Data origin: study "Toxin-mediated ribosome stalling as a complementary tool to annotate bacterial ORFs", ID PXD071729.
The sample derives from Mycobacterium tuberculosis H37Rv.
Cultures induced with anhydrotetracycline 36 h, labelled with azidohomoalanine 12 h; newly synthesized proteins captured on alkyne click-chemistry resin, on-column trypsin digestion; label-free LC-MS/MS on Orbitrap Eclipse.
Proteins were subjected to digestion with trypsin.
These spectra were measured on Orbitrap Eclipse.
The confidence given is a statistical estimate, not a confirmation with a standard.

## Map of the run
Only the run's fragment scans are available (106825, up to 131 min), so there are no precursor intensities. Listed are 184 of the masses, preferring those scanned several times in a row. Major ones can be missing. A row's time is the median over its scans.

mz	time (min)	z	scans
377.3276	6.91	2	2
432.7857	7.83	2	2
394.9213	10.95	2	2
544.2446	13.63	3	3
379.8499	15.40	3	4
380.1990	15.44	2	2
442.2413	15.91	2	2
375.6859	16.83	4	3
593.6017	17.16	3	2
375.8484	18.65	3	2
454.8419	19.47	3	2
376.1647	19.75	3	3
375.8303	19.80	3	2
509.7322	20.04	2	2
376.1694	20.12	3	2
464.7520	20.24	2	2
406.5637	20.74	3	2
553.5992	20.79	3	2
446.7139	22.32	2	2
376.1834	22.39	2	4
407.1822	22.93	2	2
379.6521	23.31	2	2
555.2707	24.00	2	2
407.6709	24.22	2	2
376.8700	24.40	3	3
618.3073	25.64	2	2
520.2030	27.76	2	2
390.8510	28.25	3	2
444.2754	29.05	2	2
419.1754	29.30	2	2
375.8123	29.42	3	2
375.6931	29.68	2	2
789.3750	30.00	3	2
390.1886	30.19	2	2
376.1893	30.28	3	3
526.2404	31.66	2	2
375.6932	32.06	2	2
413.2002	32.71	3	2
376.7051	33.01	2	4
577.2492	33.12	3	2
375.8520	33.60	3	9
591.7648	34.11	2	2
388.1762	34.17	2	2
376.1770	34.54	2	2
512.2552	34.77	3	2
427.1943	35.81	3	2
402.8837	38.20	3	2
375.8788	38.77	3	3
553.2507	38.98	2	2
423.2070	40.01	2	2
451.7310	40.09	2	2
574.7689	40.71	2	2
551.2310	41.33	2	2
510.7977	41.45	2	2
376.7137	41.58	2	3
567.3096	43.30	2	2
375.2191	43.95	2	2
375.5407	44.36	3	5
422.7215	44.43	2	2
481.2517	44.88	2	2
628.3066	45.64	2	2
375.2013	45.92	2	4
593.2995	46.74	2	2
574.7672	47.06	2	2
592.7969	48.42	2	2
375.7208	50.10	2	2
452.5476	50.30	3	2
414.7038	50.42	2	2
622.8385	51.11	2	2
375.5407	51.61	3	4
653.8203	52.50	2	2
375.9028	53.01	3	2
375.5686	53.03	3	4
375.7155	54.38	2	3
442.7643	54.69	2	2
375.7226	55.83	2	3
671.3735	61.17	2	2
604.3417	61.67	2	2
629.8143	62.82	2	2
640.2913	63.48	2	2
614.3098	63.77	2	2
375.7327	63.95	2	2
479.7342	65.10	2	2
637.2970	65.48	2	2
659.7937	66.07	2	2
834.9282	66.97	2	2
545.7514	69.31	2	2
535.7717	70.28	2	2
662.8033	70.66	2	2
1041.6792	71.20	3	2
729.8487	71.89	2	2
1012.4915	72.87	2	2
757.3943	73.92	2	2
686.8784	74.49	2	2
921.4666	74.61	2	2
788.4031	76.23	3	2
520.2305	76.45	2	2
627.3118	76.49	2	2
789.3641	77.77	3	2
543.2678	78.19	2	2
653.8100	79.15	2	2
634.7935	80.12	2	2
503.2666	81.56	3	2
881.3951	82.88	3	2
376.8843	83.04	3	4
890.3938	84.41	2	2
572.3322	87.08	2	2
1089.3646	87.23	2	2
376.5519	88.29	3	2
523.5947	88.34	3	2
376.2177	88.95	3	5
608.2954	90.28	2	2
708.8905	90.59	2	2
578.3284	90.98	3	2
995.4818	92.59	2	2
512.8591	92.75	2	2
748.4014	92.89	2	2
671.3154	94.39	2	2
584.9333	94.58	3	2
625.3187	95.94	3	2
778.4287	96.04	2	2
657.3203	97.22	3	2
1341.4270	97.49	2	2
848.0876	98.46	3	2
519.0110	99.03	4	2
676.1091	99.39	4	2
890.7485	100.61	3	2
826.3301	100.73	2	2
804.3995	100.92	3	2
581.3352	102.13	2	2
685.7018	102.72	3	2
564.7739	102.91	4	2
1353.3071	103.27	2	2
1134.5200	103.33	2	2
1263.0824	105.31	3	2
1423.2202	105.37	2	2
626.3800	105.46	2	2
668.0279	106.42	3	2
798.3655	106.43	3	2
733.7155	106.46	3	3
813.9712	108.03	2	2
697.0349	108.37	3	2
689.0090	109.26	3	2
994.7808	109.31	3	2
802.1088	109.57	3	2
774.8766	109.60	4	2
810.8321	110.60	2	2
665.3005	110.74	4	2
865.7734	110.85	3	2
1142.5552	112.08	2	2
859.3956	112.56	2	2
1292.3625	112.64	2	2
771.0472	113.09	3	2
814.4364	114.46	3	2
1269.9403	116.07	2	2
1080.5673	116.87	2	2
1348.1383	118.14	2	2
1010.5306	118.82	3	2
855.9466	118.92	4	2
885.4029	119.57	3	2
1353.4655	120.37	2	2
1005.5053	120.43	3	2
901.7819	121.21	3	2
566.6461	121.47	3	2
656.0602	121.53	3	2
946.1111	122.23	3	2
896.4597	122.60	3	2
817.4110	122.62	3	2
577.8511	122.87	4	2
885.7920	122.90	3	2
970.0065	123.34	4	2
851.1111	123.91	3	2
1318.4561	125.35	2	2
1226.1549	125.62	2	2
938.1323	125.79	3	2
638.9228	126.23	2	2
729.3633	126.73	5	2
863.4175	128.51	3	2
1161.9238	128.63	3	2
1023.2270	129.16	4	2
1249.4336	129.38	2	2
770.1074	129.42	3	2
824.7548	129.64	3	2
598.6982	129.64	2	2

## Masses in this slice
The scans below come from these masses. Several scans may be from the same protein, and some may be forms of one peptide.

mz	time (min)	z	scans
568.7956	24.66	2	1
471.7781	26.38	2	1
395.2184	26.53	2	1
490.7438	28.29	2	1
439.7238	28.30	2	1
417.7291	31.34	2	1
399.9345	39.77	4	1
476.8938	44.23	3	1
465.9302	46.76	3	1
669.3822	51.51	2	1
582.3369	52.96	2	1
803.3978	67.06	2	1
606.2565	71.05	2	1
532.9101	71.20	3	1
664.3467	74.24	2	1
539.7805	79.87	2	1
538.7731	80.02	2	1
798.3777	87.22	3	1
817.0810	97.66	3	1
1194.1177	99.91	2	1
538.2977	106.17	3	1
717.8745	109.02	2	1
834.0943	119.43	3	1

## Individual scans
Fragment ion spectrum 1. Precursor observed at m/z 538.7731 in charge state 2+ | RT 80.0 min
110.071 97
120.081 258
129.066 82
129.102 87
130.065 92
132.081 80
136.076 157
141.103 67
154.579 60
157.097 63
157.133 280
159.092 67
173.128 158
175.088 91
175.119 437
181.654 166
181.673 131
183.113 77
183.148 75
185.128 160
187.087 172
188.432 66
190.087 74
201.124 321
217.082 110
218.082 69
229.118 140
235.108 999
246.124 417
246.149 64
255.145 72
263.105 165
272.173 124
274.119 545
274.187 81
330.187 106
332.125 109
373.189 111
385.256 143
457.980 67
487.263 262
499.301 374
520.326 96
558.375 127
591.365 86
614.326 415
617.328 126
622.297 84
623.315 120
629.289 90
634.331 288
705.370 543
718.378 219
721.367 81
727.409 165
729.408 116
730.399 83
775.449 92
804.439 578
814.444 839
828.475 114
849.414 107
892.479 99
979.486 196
Ion assignments: y1 = 175.12, y3 = 385.26, y4 = 499.30, y5 = 614.33, y6 = 727.41, y7 = 814.44, b2 = 263.11, b3-H2O = 332.13, a2 = 235.11, immonium F = 120.08
Interpretation: DFSLDNPIR (prob. 98%)
Source protein: Pup--protein ligase (pafA, P9WNU7)

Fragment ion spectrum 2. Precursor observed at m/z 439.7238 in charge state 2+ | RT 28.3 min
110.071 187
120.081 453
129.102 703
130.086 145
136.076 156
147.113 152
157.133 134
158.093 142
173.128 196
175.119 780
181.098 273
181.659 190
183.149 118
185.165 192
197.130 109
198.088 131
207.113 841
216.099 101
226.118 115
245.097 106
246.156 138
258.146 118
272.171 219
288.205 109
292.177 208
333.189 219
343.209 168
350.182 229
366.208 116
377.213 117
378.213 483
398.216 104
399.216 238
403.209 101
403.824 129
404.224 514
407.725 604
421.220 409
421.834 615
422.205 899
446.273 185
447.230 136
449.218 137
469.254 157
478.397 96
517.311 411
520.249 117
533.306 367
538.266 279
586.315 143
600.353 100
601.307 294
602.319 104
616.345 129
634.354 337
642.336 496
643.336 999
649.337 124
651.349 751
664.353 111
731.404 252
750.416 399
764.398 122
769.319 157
Ion assignments: y1 = 175.12, y2 = 246.16, y3 = 333.19, y4 = 446.27, y5 = 533.31, y6 = 634.35, y7 = 731.40, y7++ = 366.21, b2 = 245.10, y1-NH3 = 158.09, y6-H2O = 616.35, b2-CH4SO = 181.10, p-CH4SO++ = 407.73
Interpretation: M[Oxidation]PTSLSAR (prob. 99%)
Source protein: Uncharacterized HTH-type transcriptional regulator Rv0023 (Rv0023, P9WMI3)

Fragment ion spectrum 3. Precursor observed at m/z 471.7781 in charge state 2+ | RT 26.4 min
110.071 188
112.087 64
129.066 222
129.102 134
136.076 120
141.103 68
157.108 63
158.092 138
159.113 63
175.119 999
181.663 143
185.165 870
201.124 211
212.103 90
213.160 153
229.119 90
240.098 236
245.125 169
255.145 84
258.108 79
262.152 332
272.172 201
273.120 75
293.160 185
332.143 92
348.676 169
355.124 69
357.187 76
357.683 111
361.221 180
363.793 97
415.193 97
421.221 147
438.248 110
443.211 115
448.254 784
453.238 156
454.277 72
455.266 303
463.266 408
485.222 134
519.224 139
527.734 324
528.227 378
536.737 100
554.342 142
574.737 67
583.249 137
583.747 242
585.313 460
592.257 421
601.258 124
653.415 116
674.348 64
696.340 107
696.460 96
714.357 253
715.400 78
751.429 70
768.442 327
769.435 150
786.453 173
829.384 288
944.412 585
Ion assignments: y1 = 175.12, y7 = 715.40, y8 = 786.45, b5 = 455.27, b6 = 554.34, b7 = 653.42, b8 = 768.44, y1-H2O = 157.11, y1-NH3 = 158.09, y2-NH3 = 273.12, y8-NH3 = 769.44, b5-NH3 = 438.25, p-NH3++ = 463.27, immonium R-NH3 = 112.09
Interpretation: RAGAVVVDR (prob. 99%)
Source protein: Uncharacterized HTH-type transcriptional regulator Rv0023 (Rv0023, P9WMI3)
Probably co-isolated: IVEQDDEHSVSR/3 at m/z 471.89, with b2 = 213.16, y2 = 262.15, y3 = 361.22, y4 = 448.25, y5 = 585.31, y6 = 714.36, y7 = 829.38, y8 = 944.41

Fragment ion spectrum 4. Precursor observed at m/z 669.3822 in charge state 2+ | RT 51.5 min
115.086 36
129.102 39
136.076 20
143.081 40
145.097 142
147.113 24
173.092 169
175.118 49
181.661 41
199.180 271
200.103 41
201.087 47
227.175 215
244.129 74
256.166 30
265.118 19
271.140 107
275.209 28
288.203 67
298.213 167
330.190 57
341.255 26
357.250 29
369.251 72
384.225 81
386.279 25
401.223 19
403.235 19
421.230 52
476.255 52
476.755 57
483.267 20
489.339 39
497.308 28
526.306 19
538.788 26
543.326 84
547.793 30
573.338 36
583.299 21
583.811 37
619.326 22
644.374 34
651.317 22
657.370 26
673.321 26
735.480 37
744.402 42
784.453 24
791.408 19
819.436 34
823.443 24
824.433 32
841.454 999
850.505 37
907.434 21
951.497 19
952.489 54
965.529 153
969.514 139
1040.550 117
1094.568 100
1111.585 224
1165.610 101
Ion assignments: y1 = 175.12, y5 = 543.33, y6 = 657.37, y7 = 744.40, y8 = 841.45, y8++ = 421.23, y9 = 969.51, y10 = 1040.55, y11 = 1111.59, b2 = 227.18, b3 = 298.21, b4 = 369.25, b5 = 497.31, y8-H2O = 823.44, y8-NH3 = 824.43, y9-H2O = 951.50, y9-NH3 = 952.49, y9-H2O++ = 476.26, y11-NH3 = 1094.57, a2 = 199.18, a4 = 341.26, int AA-CO = 115.09, int AA = 143.08, int TA-CO = 145.10, int TA = 173.09, int AQ = 200.10, int IAA = 256.17, int AAQ = 271.14, int IAAQ = 384.23, y9-H2O++ isotope = 476.76
Interpretation: LIAAQPSNPTAVR (prob. 99%)
Source protein: Uncharacterized HTH-type transcriptional regulator Rv0023 (Rv0023, P9WMI3)

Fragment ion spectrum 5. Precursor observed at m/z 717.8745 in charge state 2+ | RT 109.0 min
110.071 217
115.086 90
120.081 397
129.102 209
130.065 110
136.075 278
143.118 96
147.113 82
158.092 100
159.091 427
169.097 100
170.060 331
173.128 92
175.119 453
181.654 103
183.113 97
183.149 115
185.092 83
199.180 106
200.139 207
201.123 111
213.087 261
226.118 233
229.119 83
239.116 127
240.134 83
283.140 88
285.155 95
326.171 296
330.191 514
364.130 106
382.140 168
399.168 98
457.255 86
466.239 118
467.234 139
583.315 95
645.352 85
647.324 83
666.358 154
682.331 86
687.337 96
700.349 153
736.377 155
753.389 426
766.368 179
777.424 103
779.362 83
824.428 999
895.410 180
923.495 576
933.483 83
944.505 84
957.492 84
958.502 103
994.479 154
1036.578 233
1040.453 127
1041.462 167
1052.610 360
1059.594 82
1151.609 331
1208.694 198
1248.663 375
Ion assignments: y1 = 175.12, y6 = 666.36, y7 = 753.39, y8 = 824.43, y9 = 923.50, y10 = 1036.58, y11 = 1151.61, y12 = 1248.66, b3 = 399.17, y1-NH3 = 158.09, int PDL = 326.17, immonium F = 120.08, immonium W = 159.09
Interpretation: WPDLVASFTAATR (prob. 99%)
Source protein: Conserved protein (Rv1117, O06569)

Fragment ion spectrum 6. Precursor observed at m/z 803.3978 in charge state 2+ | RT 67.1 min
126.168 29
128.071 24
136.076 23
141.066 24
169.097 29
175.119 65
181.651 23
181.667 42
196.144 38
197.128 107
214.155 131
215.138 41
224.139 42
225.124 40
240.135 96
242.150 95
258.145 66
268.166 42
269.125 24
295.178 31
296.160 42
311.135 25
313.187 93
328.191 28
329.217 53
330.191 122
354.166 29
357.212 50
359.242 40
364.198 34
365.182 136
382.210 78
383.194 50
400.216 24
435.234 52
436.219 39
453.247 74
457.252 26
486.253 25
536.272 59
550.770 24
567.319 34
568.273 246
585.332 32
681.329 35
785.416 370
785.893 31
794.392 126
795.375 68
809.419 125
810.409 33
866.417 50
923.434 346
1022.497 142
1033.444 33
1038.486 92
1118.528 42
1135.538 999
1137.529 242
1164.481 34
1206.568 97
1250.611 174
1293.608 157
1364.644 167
Ion assignments: y1 = 175.12, y3 = 359.24, y7 = 809.42, y10 = 1038.49, y11 = 1135.54, y11++ = 568.27, y12 = 1206.57, y13 = 1293.61, y14 = 1364.64, b2 = 242.15, b3 = 313.19, b4 = 400.22, b2-H2O = 224.14, b2-NH3 = 225.12, b3-H2O = 295.18, b3-NH3 = 296.16, b4-H2O = 382.21, b4-NH3 = 383.19, b5-H2O = 453.25, a2 = 214.16, p-H2O++ = 794.39, int AP = 169.10, immonium Y = 136.08
Interpretation: QLASAPGGDSYAEALR (prob. 99%)
Source protein: Glutamyl-tRNA reductase (hemA, P9WMP7)

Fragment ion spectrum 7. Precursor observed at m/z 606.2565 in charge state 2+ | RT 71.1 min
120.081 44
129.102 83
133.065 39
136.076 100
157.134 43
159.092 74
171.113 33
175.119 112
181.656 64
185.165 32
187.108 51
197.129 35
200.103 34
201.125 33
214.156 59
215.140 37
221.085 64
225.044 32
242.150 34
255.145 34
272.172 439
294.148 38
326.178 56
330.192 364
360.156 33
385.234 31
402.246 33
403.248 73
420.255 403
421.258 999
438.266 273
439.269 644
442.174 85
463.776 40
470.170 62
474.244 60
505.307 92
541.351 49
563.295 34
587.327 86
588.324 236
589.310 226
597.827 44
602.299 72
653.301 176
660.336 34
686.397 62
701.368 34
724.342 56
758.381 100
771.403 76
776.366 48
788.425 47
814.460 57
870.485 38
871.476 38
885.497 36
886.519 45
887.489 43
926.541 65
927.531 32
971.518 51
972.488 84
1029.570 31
Ion assignments: y2 = 294.15, y5 = 653.30, y6 = 724.34, y1-H2O = 129.10, y6-CH4SO = 660.34, b4-H2O = 470.17, immonium F = 120.08, immonium W = 159.09
Interpretation: EGDWAPFDM[Oxidation]K (prob. 90%)
Source protein: Probable alanine rich hydrolase (Rv2765, I6XF92)

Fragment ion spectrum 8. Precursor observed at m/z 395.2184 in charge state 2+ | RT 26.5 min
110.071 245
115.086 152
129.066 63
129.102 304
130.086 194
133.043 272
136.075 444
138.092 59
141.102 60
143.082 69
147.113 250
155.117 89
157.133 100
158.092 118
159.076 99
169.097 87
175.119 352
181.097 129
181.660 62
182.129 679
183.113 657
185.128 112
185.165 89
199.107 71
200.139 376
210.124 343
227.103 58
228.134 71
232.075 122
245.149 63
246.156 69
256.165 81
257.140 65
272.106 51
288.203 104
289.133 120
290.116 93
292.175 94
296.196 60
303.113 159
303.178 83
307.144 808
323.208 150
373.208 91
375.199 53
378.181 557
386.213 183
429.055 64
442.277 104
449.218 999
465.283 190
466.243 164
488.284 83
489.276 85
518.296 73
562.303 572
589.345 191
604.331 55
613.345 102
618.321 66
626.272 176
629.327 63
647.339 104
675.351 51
Ion assignments: y1 = 147.11, y2 = 307.14, y3 = 378.18, y4 = 449.22, y5 = 562.30, b2 = 228.13, y1-H2O = 129.10, y1-NH3 = 130.09, y2-H2O = 289.13, y2-NH3 = 290.12, b2-H2O = 210.12, b3-H2O = 323.21, b5-H2O = 465.28, a2 = 200.14, p-H2O++ = 386.21, int AA-CO = 115.09, int AA = 143.08, int IA-CO = 157.13, int IA = 185.13, int AC[Carbamidomethyl] = 232.08, int IAA = 256.17, int AAC[Carbamidomethyl] = 303.11, immonium C(cam) = 133.04
Interpretation: QVIAAC[Carbamidomethyl]K (prob. 99%)
Source protein: Possible GDP-mannose 4,6-dehydratase Gca (GDP-D-mannose dehydratase) (gca, O53634)

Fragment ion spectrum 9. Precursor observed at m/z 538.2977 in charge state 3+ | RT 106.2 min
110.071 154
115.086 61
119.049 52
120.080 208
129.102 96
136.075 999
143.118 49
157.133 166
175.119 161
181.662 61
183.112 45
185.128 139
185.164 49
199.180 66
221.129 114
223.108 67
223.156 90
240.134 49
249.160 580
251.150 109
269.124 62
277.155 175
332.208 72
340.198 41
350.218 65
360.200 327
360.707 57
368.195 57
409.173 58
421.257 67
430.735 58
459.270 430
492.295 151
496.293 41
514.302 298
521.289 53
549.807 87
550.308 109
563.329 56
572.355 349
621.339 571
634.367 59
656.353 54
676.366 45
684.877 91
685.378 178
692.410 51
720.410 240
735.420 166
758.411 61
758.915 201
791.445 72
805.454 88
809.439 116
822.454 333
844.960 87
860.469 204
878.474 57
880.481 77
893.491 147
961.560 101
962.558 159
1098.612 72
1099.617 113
Ion assignments: y1 = 175.12, y3 = 360.20, y4 = 459.27, y5 = 572.36, y6 = 735.42, y7 = 822.45, y8 = 893.49, b2 = 251.15, b3 = 350.22, b4 = 421.26, b5 = 492.30, b6 = 621.34, b7 = 720.41, b7++ = 360.71, b8 = 791.45, b9 = 878.47, b3-H2O = 332.21, b9-H2O = 860.47, b9-H2O++ = 430.74, a2 = 223.16, a7 = 692.41, int YL-CO = 249.16, int YL = 277.16, immonium H = 110.07, immonium Y = 136.08
Interpretation: HIVAAEVASYLVGQR (prob. 99%)
Source protein: Glutamyl-tRNA reductase (hemA, P9WMP7)

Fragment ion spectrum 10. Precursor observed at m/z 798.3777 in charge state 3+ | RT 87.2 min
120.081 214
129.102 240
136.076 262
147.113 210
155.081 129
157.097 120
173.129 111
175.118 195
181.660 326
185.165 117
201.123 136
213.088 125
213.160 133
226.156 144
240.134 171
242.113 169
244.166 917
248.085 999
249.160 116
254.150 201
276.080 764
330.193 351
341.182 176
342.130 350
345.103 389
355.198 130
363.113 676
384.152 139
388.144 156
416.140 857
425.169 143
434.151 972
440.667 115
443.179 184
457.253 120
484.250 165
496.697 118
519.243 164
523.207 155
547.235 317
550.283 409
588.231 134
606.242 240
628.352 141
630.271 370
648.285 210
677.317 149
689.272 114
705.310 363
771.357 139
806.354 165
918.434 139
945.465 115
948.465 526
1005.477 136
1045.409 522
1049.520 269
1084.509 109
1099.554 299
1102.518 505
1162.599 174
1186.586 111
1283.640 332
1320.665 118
Ion assignments: y1 = 147.11, y4 = 484.25, y7 = 771.36, y8 = 918.43, y9 = 1005.48, y10 = 1102.52, b2 = 201.12, y1-H2O = 129.10, y10-H2O = 1084.51, b3-H2O = 254.15, b4-H2O = 355.20, a2 = 173.13, a3 = 244.17, immonium F = 120.08, immonium Y = 136.08
Interpretation: ISATVYIGGAENDPSFTADHAEK (prob. 90%)
Source protein: Probable alanine rich hydrolase (Rv2765, I6XF92)
Probably co-isolated: LVTPSPGTSEGPWLR/2 at m/z 798.92, with y1 = 175.12, b2 = 213.16, y5 = 628.35, y10 = 1099.55, y11 = 1186.59, y12 = 1283.64

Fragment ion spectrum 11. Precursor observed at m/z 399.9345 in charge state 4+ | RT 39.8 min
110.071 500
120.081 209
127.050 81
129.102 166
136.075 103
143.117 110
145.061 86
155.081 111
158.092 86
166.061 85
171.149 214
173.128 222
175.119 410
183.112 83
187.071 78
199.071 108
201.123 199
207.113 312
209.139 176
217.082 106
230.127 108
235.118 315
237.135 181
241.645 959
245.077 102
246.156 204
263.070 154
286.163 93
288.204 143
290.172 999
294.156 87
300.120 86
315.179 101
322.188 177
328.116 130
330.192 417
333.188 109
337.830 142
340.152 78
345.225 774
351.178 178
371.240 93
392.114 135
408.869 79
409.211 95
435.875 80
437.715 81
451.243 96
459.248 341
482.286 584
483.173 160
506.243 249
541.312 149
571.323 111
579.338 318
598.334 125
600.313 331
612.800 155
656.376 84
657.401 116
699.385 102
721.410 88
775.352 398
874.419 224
Ion assignments: y1 = 175.12, y2 = 322.19, y3 = 459.25, y3++ = 230.13, y6 = 775.35, y7 = 874.42, y7++ = 437.72, y8++ = 506.24, y8+++ = 337.83, y11++ = 612.80, y11+++ = 408.87, y1-NH3 = 158.09, a2 = 145.06, int GVH = 294.16, int HVN = 351.18, immonium H = 110.07, immonium F = 120.08
Interpretation: DGEAGGVHVNSDHFR (prob. 99%)
Source protein: Conserved protein (Rv1117, O06569)

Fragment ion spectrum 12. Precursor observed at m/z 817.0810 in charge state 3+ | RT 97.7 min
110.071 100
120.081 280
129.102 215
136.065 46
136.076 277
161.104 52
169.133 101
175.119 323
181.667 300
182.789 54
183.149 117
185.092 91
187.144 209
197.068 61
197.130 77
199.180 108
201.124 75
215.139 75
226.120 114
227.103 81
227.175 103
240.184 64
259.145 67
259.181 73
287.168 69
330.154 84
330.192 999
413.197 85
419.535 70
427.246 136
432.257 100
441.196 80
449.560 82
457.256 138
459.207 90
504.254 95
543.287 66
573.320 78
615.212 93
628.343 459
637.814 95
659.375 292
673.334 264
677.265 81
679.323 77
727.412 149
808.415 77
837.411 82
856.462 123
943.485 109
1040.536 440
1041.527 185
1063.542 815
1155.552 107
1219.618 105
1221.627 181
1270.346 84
Ion assignments: y1 = 175.12, y5 = 628.34, y6 = 727.41, y7 = 856.46, y8 = 943.49, y9 = 1040.54, y10 = 1155.55, b2 = 227.18, a2 = 199.18, immonium F = 120.08, immonium Y = 136.08
Interpretation: IIVAGSSAEYGFVDPSEVPINER (prob. 90%)
Source protein: Possible GDP-mannose 4,6-dehydratase Gca (GDP-D-mannose dehydratase) (gca, O53634)

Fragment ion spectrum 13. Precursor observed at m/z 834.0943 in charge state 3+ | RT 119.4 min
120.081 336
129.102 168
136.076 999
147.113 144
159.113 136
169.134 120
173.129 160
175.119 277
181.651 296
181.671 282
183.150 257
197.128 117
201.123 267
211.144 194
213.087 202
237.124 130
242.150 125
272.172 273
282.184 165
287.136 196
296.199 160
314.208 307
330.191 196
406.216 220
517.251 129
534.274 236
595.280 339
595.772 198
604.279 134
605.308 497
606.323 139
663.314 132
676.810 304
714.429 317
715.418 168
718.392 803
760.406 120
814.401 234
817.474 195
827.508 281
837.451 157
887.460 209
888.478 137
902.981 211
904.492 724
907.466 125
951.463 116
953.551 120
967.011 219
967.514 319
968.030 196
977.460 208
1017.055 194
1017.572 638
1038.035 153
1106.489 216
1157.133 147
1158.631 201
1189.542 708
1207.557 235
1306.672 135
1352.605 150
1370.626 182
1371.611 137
Ion assignments: y1 = 147.11, y3 = 406.22, y4 = 534.27, y5 = 605.31, y6 = 718.39, y7 = 817.47, y8 = 904.49, y9 = 1017.57, b2 = 211.14, b3 = 282.18, b8 = 814.40, b9 = 977.46, b10 = 1106.49, b11 = 1207.56, b12 = 1370.63, y1-H2O = 129.10, y4-NH3 = 517.25, y8-NH3 = 887.46, b11-H2O = 1189.54, b12-H2O = 1352.61, a2 = 183.15, int LS-CO = 173.13, int LS = 201.12, int ILS-H2O = 296.20, int ILS = 314.21, immonium Y = 136.08
Interpretation: LPATTSNEYETYILSVIAQC[Carbamidomethyl]VK (prob. 99%)
Source protein: Uncharacterized HTH-type transcriptional regulator Rv0023 (Rv0023, P9WMI3)

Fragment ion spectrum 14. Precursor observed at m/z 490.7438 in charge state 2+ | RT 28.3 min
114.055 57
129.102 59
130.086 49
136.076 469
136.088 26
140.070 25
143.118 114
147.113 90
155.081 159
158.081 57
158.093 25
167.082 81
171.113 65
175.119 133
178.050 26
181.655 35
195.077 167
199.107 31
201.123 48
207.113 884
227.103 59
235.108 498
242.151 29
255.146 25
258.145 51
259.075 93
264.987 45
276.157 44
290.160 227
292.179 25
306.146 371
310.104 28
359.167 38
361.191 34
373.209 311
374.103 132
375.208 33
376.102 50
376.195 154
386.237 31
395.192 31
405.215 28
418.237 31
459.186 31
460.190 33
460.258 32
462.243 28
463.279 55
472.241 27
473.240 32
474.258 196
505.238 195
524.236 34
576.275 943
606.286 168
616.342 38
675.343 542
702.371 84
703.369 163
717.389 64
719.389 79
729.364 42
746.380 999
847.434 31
Ion assignments: y1 = 175.12, y3 = 376.20, y4 = 505.24, y5 = 576.28, y6 = 675.34, y7 = 746.38, b2 = 235.11, b3 = 306.15, b4 = 405.22, y1-NH3 = 158.09, y3-NH3 = 359.17, a2 = 207.11, int AV-CO = 143.12, int AV = 171.11, int AVA = 242.15, immonium Y = 136.08
Interpretation: AYAVAESNR (prob. 99%)
Source protein: Glutamyl-tRNA reductase (hemA, P9WMP7)

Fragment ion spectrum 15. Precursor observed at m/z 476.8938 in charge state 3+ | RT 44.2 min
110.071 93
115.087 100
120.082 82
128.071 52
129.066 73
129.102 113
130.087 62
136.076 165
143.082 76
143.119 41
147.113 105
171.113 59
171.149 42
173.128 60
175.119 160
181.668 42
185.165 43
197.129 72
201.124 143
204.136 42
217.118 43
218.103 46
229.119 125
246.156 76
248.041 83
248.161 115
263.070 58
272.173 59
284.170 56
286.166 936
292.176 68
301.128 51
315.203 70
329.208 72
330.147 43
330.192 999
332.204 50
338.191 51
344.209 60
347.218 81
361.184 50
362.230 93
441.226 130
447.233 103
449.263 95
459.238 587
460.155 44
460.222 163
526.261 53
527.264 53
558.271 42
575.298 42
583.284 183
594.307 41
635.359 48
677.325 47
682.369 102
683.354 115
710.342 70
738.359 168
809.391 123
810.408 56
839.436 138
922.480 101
Ion assignments: y1 = 147.11, y2 = 284.17, y3 = 447.23, y4 = 575.30, y5 = 738.36, y6 = 809.39, y7 = 922.48, b2 = 143.08, y1-H2O = 129.10, y1-NH3 = 130.09, y4-NH3 = 558.27, a2 = 115.09, immonium H = 110.07, immonium Y = 136.08
Interpretation: AATDM[Oxidation]LAYQYHK isolated at M+1 (prob. 99%)
Source protein: Possible GDP-mannose 4,6-dehydratase Gca (GDP-D-mannose dehydratase) (gca, O53634)

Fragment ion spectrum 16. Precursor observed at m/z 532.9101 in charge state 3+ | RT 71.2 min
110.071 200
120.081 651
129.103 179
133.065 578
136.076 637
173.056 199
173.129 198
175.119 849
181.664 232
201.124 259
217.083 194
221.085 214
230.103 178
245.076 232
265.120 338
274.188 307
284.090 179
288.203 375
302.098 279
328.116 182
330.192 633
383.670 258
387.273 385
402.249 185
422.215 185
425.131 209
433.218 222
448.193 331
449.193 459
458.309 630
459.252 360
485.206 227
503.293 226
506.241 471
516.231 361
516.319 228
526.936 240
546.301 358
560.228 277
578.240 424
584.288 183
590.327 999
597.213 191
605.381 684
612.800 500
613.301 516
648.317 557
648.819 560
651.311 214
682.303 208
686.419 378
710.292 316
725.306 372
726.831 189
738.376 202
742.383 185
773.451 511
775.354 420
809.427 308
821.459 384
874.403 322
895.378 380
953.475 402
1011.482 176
The same neutral mass as scan 11, in a different charge state, but 31 min later. Recurring here: that scan's y1, y3, y6, y7, y8++ and y11++.
Ion assignments: y1 = 175.12, y3 = 459.25, y6 = 775.35, y7 = 874.40, y8 = 1011.48, y8++ = 506.24, y10++ = 584.29, y11++ = 612.80, y12++ = 648.32, b2 = 173.06, b3 = 302.10, b3-H2O = 284.09, immonium H = 110.07, immonium F = 120.08, y11++ isotope = 613.30, y12++ isotope = 648.82
Interpretation: DGEAGGVHVNSDHFR (prob. 99%)
Source protein: Conserved protein (Rv1117, O06569)

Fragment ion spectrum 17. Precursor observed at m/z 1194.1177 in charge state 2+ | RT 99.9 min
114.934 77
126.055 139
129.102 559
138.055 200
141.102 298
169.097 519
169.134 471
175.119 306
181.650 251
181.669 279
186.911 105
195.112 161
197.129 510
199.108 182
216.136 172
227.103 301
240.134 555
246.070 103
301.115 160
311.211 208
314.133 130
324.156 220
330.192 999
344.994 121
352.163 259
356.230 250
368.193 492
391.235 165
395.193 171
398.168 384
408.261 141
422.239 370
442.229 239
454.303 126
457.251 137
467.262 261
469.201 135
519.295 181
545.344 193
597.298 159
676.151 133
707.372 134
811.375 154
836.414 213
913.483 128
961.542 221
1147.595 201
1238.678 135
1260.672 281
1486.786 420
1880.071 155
Ion assignments: -
Interpretation: not identified

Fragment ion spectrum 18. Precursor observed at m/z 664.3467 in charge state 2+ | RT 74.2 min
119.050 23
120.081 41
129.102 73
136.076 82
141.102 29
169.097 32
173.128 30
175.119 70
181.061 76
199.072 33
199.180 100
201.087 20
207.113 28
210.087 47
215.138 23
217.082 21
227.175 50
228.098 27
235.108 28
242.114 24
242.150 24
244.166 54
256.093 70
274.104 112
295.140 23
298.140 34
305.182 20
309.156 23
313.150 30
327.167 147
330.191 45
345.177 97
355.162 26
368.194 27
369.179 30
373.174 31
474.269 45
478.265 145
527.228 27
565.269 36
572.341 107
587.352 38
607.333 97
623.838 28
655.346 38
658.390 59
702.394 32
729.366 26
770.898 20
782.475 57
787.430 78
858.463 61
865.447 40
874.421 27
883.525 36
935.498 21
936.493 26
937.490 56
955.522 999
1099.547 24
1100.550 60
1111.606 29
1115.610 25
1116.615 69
Ion assignments: y1 = 175.12, y4 = 474.27, y5 = 587.35, y6 = 658.39, y7 = 787.43, y8 = 858.46, y9 = 955.52, y9++ = 478.27, y11 = 1111.61, b2 = 217.08, b3 = 274.10, b4 = 373.17, b2-H2O = 199.07, b3-H2O = 256.09, b4-H2O = 355.16, a4 = 345.18, p-H2O++ = 655.35, int PA-CO = 141.10, int PA = 169.10, int AE = 201.09, int PAE = 298.14, int PAEA = 369.18
Interpretation: ESGVPAEALALDR (prob. 99%)
Source protein: Glutamyl-tRNA reductase (hemA, P9WMP7)

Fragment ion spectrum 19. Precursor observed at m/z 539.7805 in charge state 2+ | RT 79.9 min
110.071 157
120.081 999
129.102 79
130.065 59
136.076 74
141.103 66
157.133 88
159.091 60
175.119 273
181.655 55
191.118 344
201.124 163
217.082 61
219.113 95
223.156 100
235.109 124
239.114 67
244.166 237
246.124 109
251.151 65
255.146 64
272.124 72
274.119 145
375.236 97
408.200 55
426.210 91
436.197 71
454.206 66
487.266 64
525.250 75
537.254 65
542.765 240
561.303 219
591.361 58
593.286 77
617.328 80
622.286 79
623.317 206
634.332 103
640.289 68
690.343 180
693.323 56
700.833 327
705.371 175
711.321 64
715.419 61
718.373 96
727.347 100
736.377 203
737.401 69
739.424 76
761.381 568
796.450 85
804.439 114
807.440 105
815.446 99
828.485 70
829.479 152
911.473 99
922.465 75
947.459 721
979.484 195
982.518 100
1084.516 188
Ion assignments: y1 = 175.12, y5 = 623.32, y7 = 807.44, y8 = 922.47, y9 = 979.48, b3 = 272.12, b7-H2O = 640.29, a2 = 129.10, immonium F = 120.08
Interpretation: VGDALSDFVR (prob. 99%)
Source protein: Possible GDP-mannose 4,6-dehydratase Gca (GDP-D-mannose dehydratase) (gca, O53634)
Probably co-isolated: FASGATHWAEGETVR/3 at m/z 540.26, with b2 = 219.11, y3 = 375.24, y5 = 561.30, y6 = 690.34, y7 = 761.38, y8 = 947.46, y9 = 1084.52

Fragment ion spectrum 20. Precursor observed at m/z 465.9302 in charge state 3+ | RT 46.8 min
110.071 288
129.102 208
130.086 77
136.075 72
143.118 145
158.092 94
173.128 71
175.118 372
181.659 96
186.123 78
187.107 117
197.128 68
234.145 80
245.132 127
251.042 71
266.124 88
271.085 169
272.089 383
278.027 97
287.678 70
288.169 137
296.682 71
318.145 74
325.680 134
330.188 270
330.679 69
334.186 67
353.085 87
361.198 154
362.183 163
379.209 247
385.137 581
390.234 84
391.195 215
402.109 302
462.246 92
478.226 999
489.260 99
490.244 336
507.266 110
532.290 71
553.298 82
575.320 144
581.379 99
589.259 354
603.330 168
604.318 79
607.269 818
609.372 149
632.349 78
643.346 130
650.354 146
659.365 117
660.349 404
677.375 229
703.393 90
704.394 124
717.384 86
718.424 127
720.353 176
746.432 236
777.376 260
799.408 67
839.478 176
Ion assignments: y2 = 234.15, y4 = 390.23, y5 = 553.30, y6 = 650.35, y6++ = 325.68, b5 = 609.37, b6 = 746.43, b9++ = 532.29, y1-H2O = 129.10, y1-NH3 = 130.09, y4-NH3++ = 187.11, a5 = 581.38, immonium H = 110.07, immonium Y = 136.08
Interpretation: ELRPLHPYGVSK (prob. 90%)
Source protein: Possible GDP-mannose 4,6-dehydratase Gca (GDP-D-mannose dehydratase) (gca, O53634)
Probably co-isolated: QLHQLGLESSER/3 at m/z 466.24, with y1 = 175.12, b3 = 379.21, y3 = 391.20, y4 = 478.23, b4 = 507.27, y5 = 607.27, b6 = 677.38, y6 = 720.35, y7 = 777.38

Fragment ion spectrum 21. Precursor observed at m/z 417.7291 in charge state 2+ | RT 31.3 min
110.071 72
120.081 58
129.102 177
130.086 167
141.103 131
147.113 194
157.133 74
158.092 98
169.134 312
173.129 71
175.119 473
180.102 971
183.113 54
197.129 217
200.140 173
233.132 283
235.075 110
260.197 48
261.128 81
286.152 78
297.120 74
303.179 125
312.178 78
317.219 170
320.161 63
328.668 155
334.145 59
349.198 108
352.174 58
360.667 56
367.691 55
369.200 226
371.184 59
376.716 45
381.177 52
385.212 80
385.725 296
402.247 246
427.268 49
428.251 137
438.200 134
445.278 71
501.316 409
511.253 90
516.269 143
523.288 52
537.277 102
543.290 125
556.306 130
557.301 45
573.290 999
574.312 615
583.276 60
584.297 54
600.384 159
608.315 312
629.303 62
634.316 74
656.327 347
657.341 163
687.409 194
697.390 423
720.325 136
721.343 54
Ion assignments: y1 = 175.12, y3 = 303.18, y4 = 402.25, y5 = 501.32, y6 = 600.38, b2 = 235.08, b3 = 334.15, y1-NH3 = 158.09, y3-NH3 = 286.15
Interpretation: M[Oxidation]SVVVAGR (prob. 99%)
Source protein: Probable alanine rich hydrolase (Rv2765, I6XF92)
Probably co-isolated: IM[Oxidation]GFGHR/2 at m/z 417.21, with b2 = 261.13, y2 = 312.18, y3 = 369.20, y4 = 516.27, y5 = 573.29, y6 = 720.33

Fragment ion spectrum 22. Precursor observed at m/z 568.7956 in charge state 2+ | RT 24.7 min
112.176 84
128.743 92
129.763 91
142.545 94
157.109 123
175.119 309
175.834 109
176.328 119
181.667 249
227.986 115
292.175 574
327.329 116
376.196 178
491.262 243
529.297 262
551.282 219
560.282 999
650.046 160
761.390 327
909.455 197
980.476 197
Ion assignments: y1 = 175.12, y3 = 376.20, y8 = 909.46, y9 = 980.48, b7 = 761.39, y1-H2O = 157.11, p-NH3++ = 560.28
Interpretation: RAYAVAESNR (prob. 90%)
Source protein: Glutamyl-tRNA reductase (hemA, P9WMP7)

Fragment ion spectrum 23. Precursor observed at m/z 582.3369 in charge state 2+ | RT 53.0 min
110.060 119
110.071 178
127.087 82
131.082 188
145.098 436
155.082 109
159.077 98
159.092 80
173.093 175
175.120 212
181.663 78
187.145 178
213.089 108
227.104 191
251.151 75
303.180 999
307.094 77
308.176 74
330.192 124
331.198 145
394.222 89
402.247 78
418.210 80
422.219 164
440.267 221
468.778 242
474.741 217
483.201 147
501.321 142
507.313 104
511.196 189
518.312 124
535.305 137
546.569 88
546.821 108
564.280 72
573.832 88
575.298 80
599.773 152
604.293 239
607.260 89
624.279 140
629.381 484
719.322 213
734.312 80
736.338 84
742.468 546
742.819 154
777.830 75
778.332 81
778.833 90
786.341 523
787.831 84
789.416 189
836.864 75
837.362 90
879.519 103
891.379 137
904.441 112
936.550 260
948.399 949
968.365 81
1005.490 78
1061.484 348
Ion assignments: y1 = 175.12, y3 = 402.25, y4 = 501.32, y5 = 629.38, y6 = 742.47, y7 = 879.52, y7++ = 440.27, y8 = 936.55, y8++ = 468.78, y9++ = 518.31, y10++ = 546.82, b5 = 422.22, b6 = 535.31, a5 = 394.22, a6 = 507.31, p-NH3++ = 573.83, int GHI = 308.18, immonium H = 110.07
Interpretation: AGVGHIQVLNR (prob. 99%)
Source protein: Glutamyl-tRNA reductase (hemA, P9WMP7)
Probably co-isolated: ATSGDNHLGGDDWDQR/3 at m/z 581.92, with b2 = 173.09, y2 = 303.18, y3 = 418.21, y4 = 604.29, y5 = 719.32, y8 = 948.40, y9 = 1061.48

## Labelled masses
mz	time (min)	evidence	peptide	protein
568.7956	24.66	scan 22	RAYAVAESNR	hemA
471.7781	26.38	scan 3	RAGAVVVDR	Rv0023
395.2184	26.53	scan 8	QVIAAC[Carbamidomethyl]K	gca
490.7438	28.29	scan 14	AYAVAESNR	hemA
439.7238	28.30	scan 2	M[Oxidation]PTSLSAR	Rv0023
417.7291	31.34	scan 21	M[Oxidation]SVVVAGR	Probable alanine rich hydrolase (I6XF92)
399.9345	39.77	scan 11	DGEAGGVHVNSDHFR	Conserved protein (O06569)
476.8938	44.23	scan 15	AATDM[Oxidation]LAYQYHK isolated at M+1	gca
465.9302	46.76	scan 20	ELRPLHPYGVSK	gca
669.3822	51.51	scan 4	LIAAQPSNPTAVR	Rv0023
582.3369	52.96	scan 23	AGVGHIQVLNR	hemA
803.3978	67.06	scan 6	QLASAPGGDSYAEALR	hemA
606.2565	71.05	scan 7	EGDWAPFDM[Oxidation]K	Probable alanine rich hydrolase (I6XF92)
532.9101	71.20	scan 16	DGEAGGVHVNSDHFR	Conserved protein (O06569)
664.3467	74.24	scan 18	ESGVPAEALALDR	hemA
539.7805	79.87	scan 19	VGDALSDFVR	gca
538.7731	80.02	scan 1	DFSLDNPIR	pafA
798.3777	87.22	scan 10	ISATVYIGGAENDPSFTADHAEK	Probable alanine rich hydrolase (I6XF92)
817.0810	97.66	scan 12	IIVAGSSAEYGFVDPSEVPINER	gca
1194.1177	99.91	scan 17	unknown	-
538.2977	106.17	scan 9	HIVAAEVASYLVGQR	hemA
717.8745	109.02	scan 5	WPDLVASFTAATR	Conserved protein (O06569)
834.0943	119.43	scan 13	LPATTSNEYETYILSVIAQC[Carbamidomethyl]VK	Rv0023

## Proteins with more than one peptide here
- Scans 2, 3, 4 and 13: 4 peptides of Uncharacterized HTH-type transcriptional regulator Rv0023 (Rv0023, P9WMI3). These scans cover residues 80-101, 126-147 and 188-195 of its 256 residues.
- Scans 5, 11 and 16: 2 peptides of Conserved protein (Rv1117, O06569). These scans cover residues 18-30 and 58-72 of its 107 residues.
- Scans 6, 9, 14, 18, 22 and 23: 6 peptides of Glutamyl-tRNA reductase (hemA, P9WMP7). These scans cover residues 123-132, 204-214, 228-240, 330-344 and 406-421 of its 468 residues.
- Scans 7, 10 and 21: 3 peptides of Probable alanine rich hydrolase (Rv2765, I6XF92). These scans cover residues 67-76, 133-140 and 171-193 of its 245 residues.
- Scans 8, 12, 15, 19 and 20: 5 peptides of Possible GDP-mannose 4,6-dehydratase Gca (GDP-D-mannose dehydratase) (gca, O53634). These scans cover residues 111-133, 135-158, 178-187 and 251-257 of its 318 residues.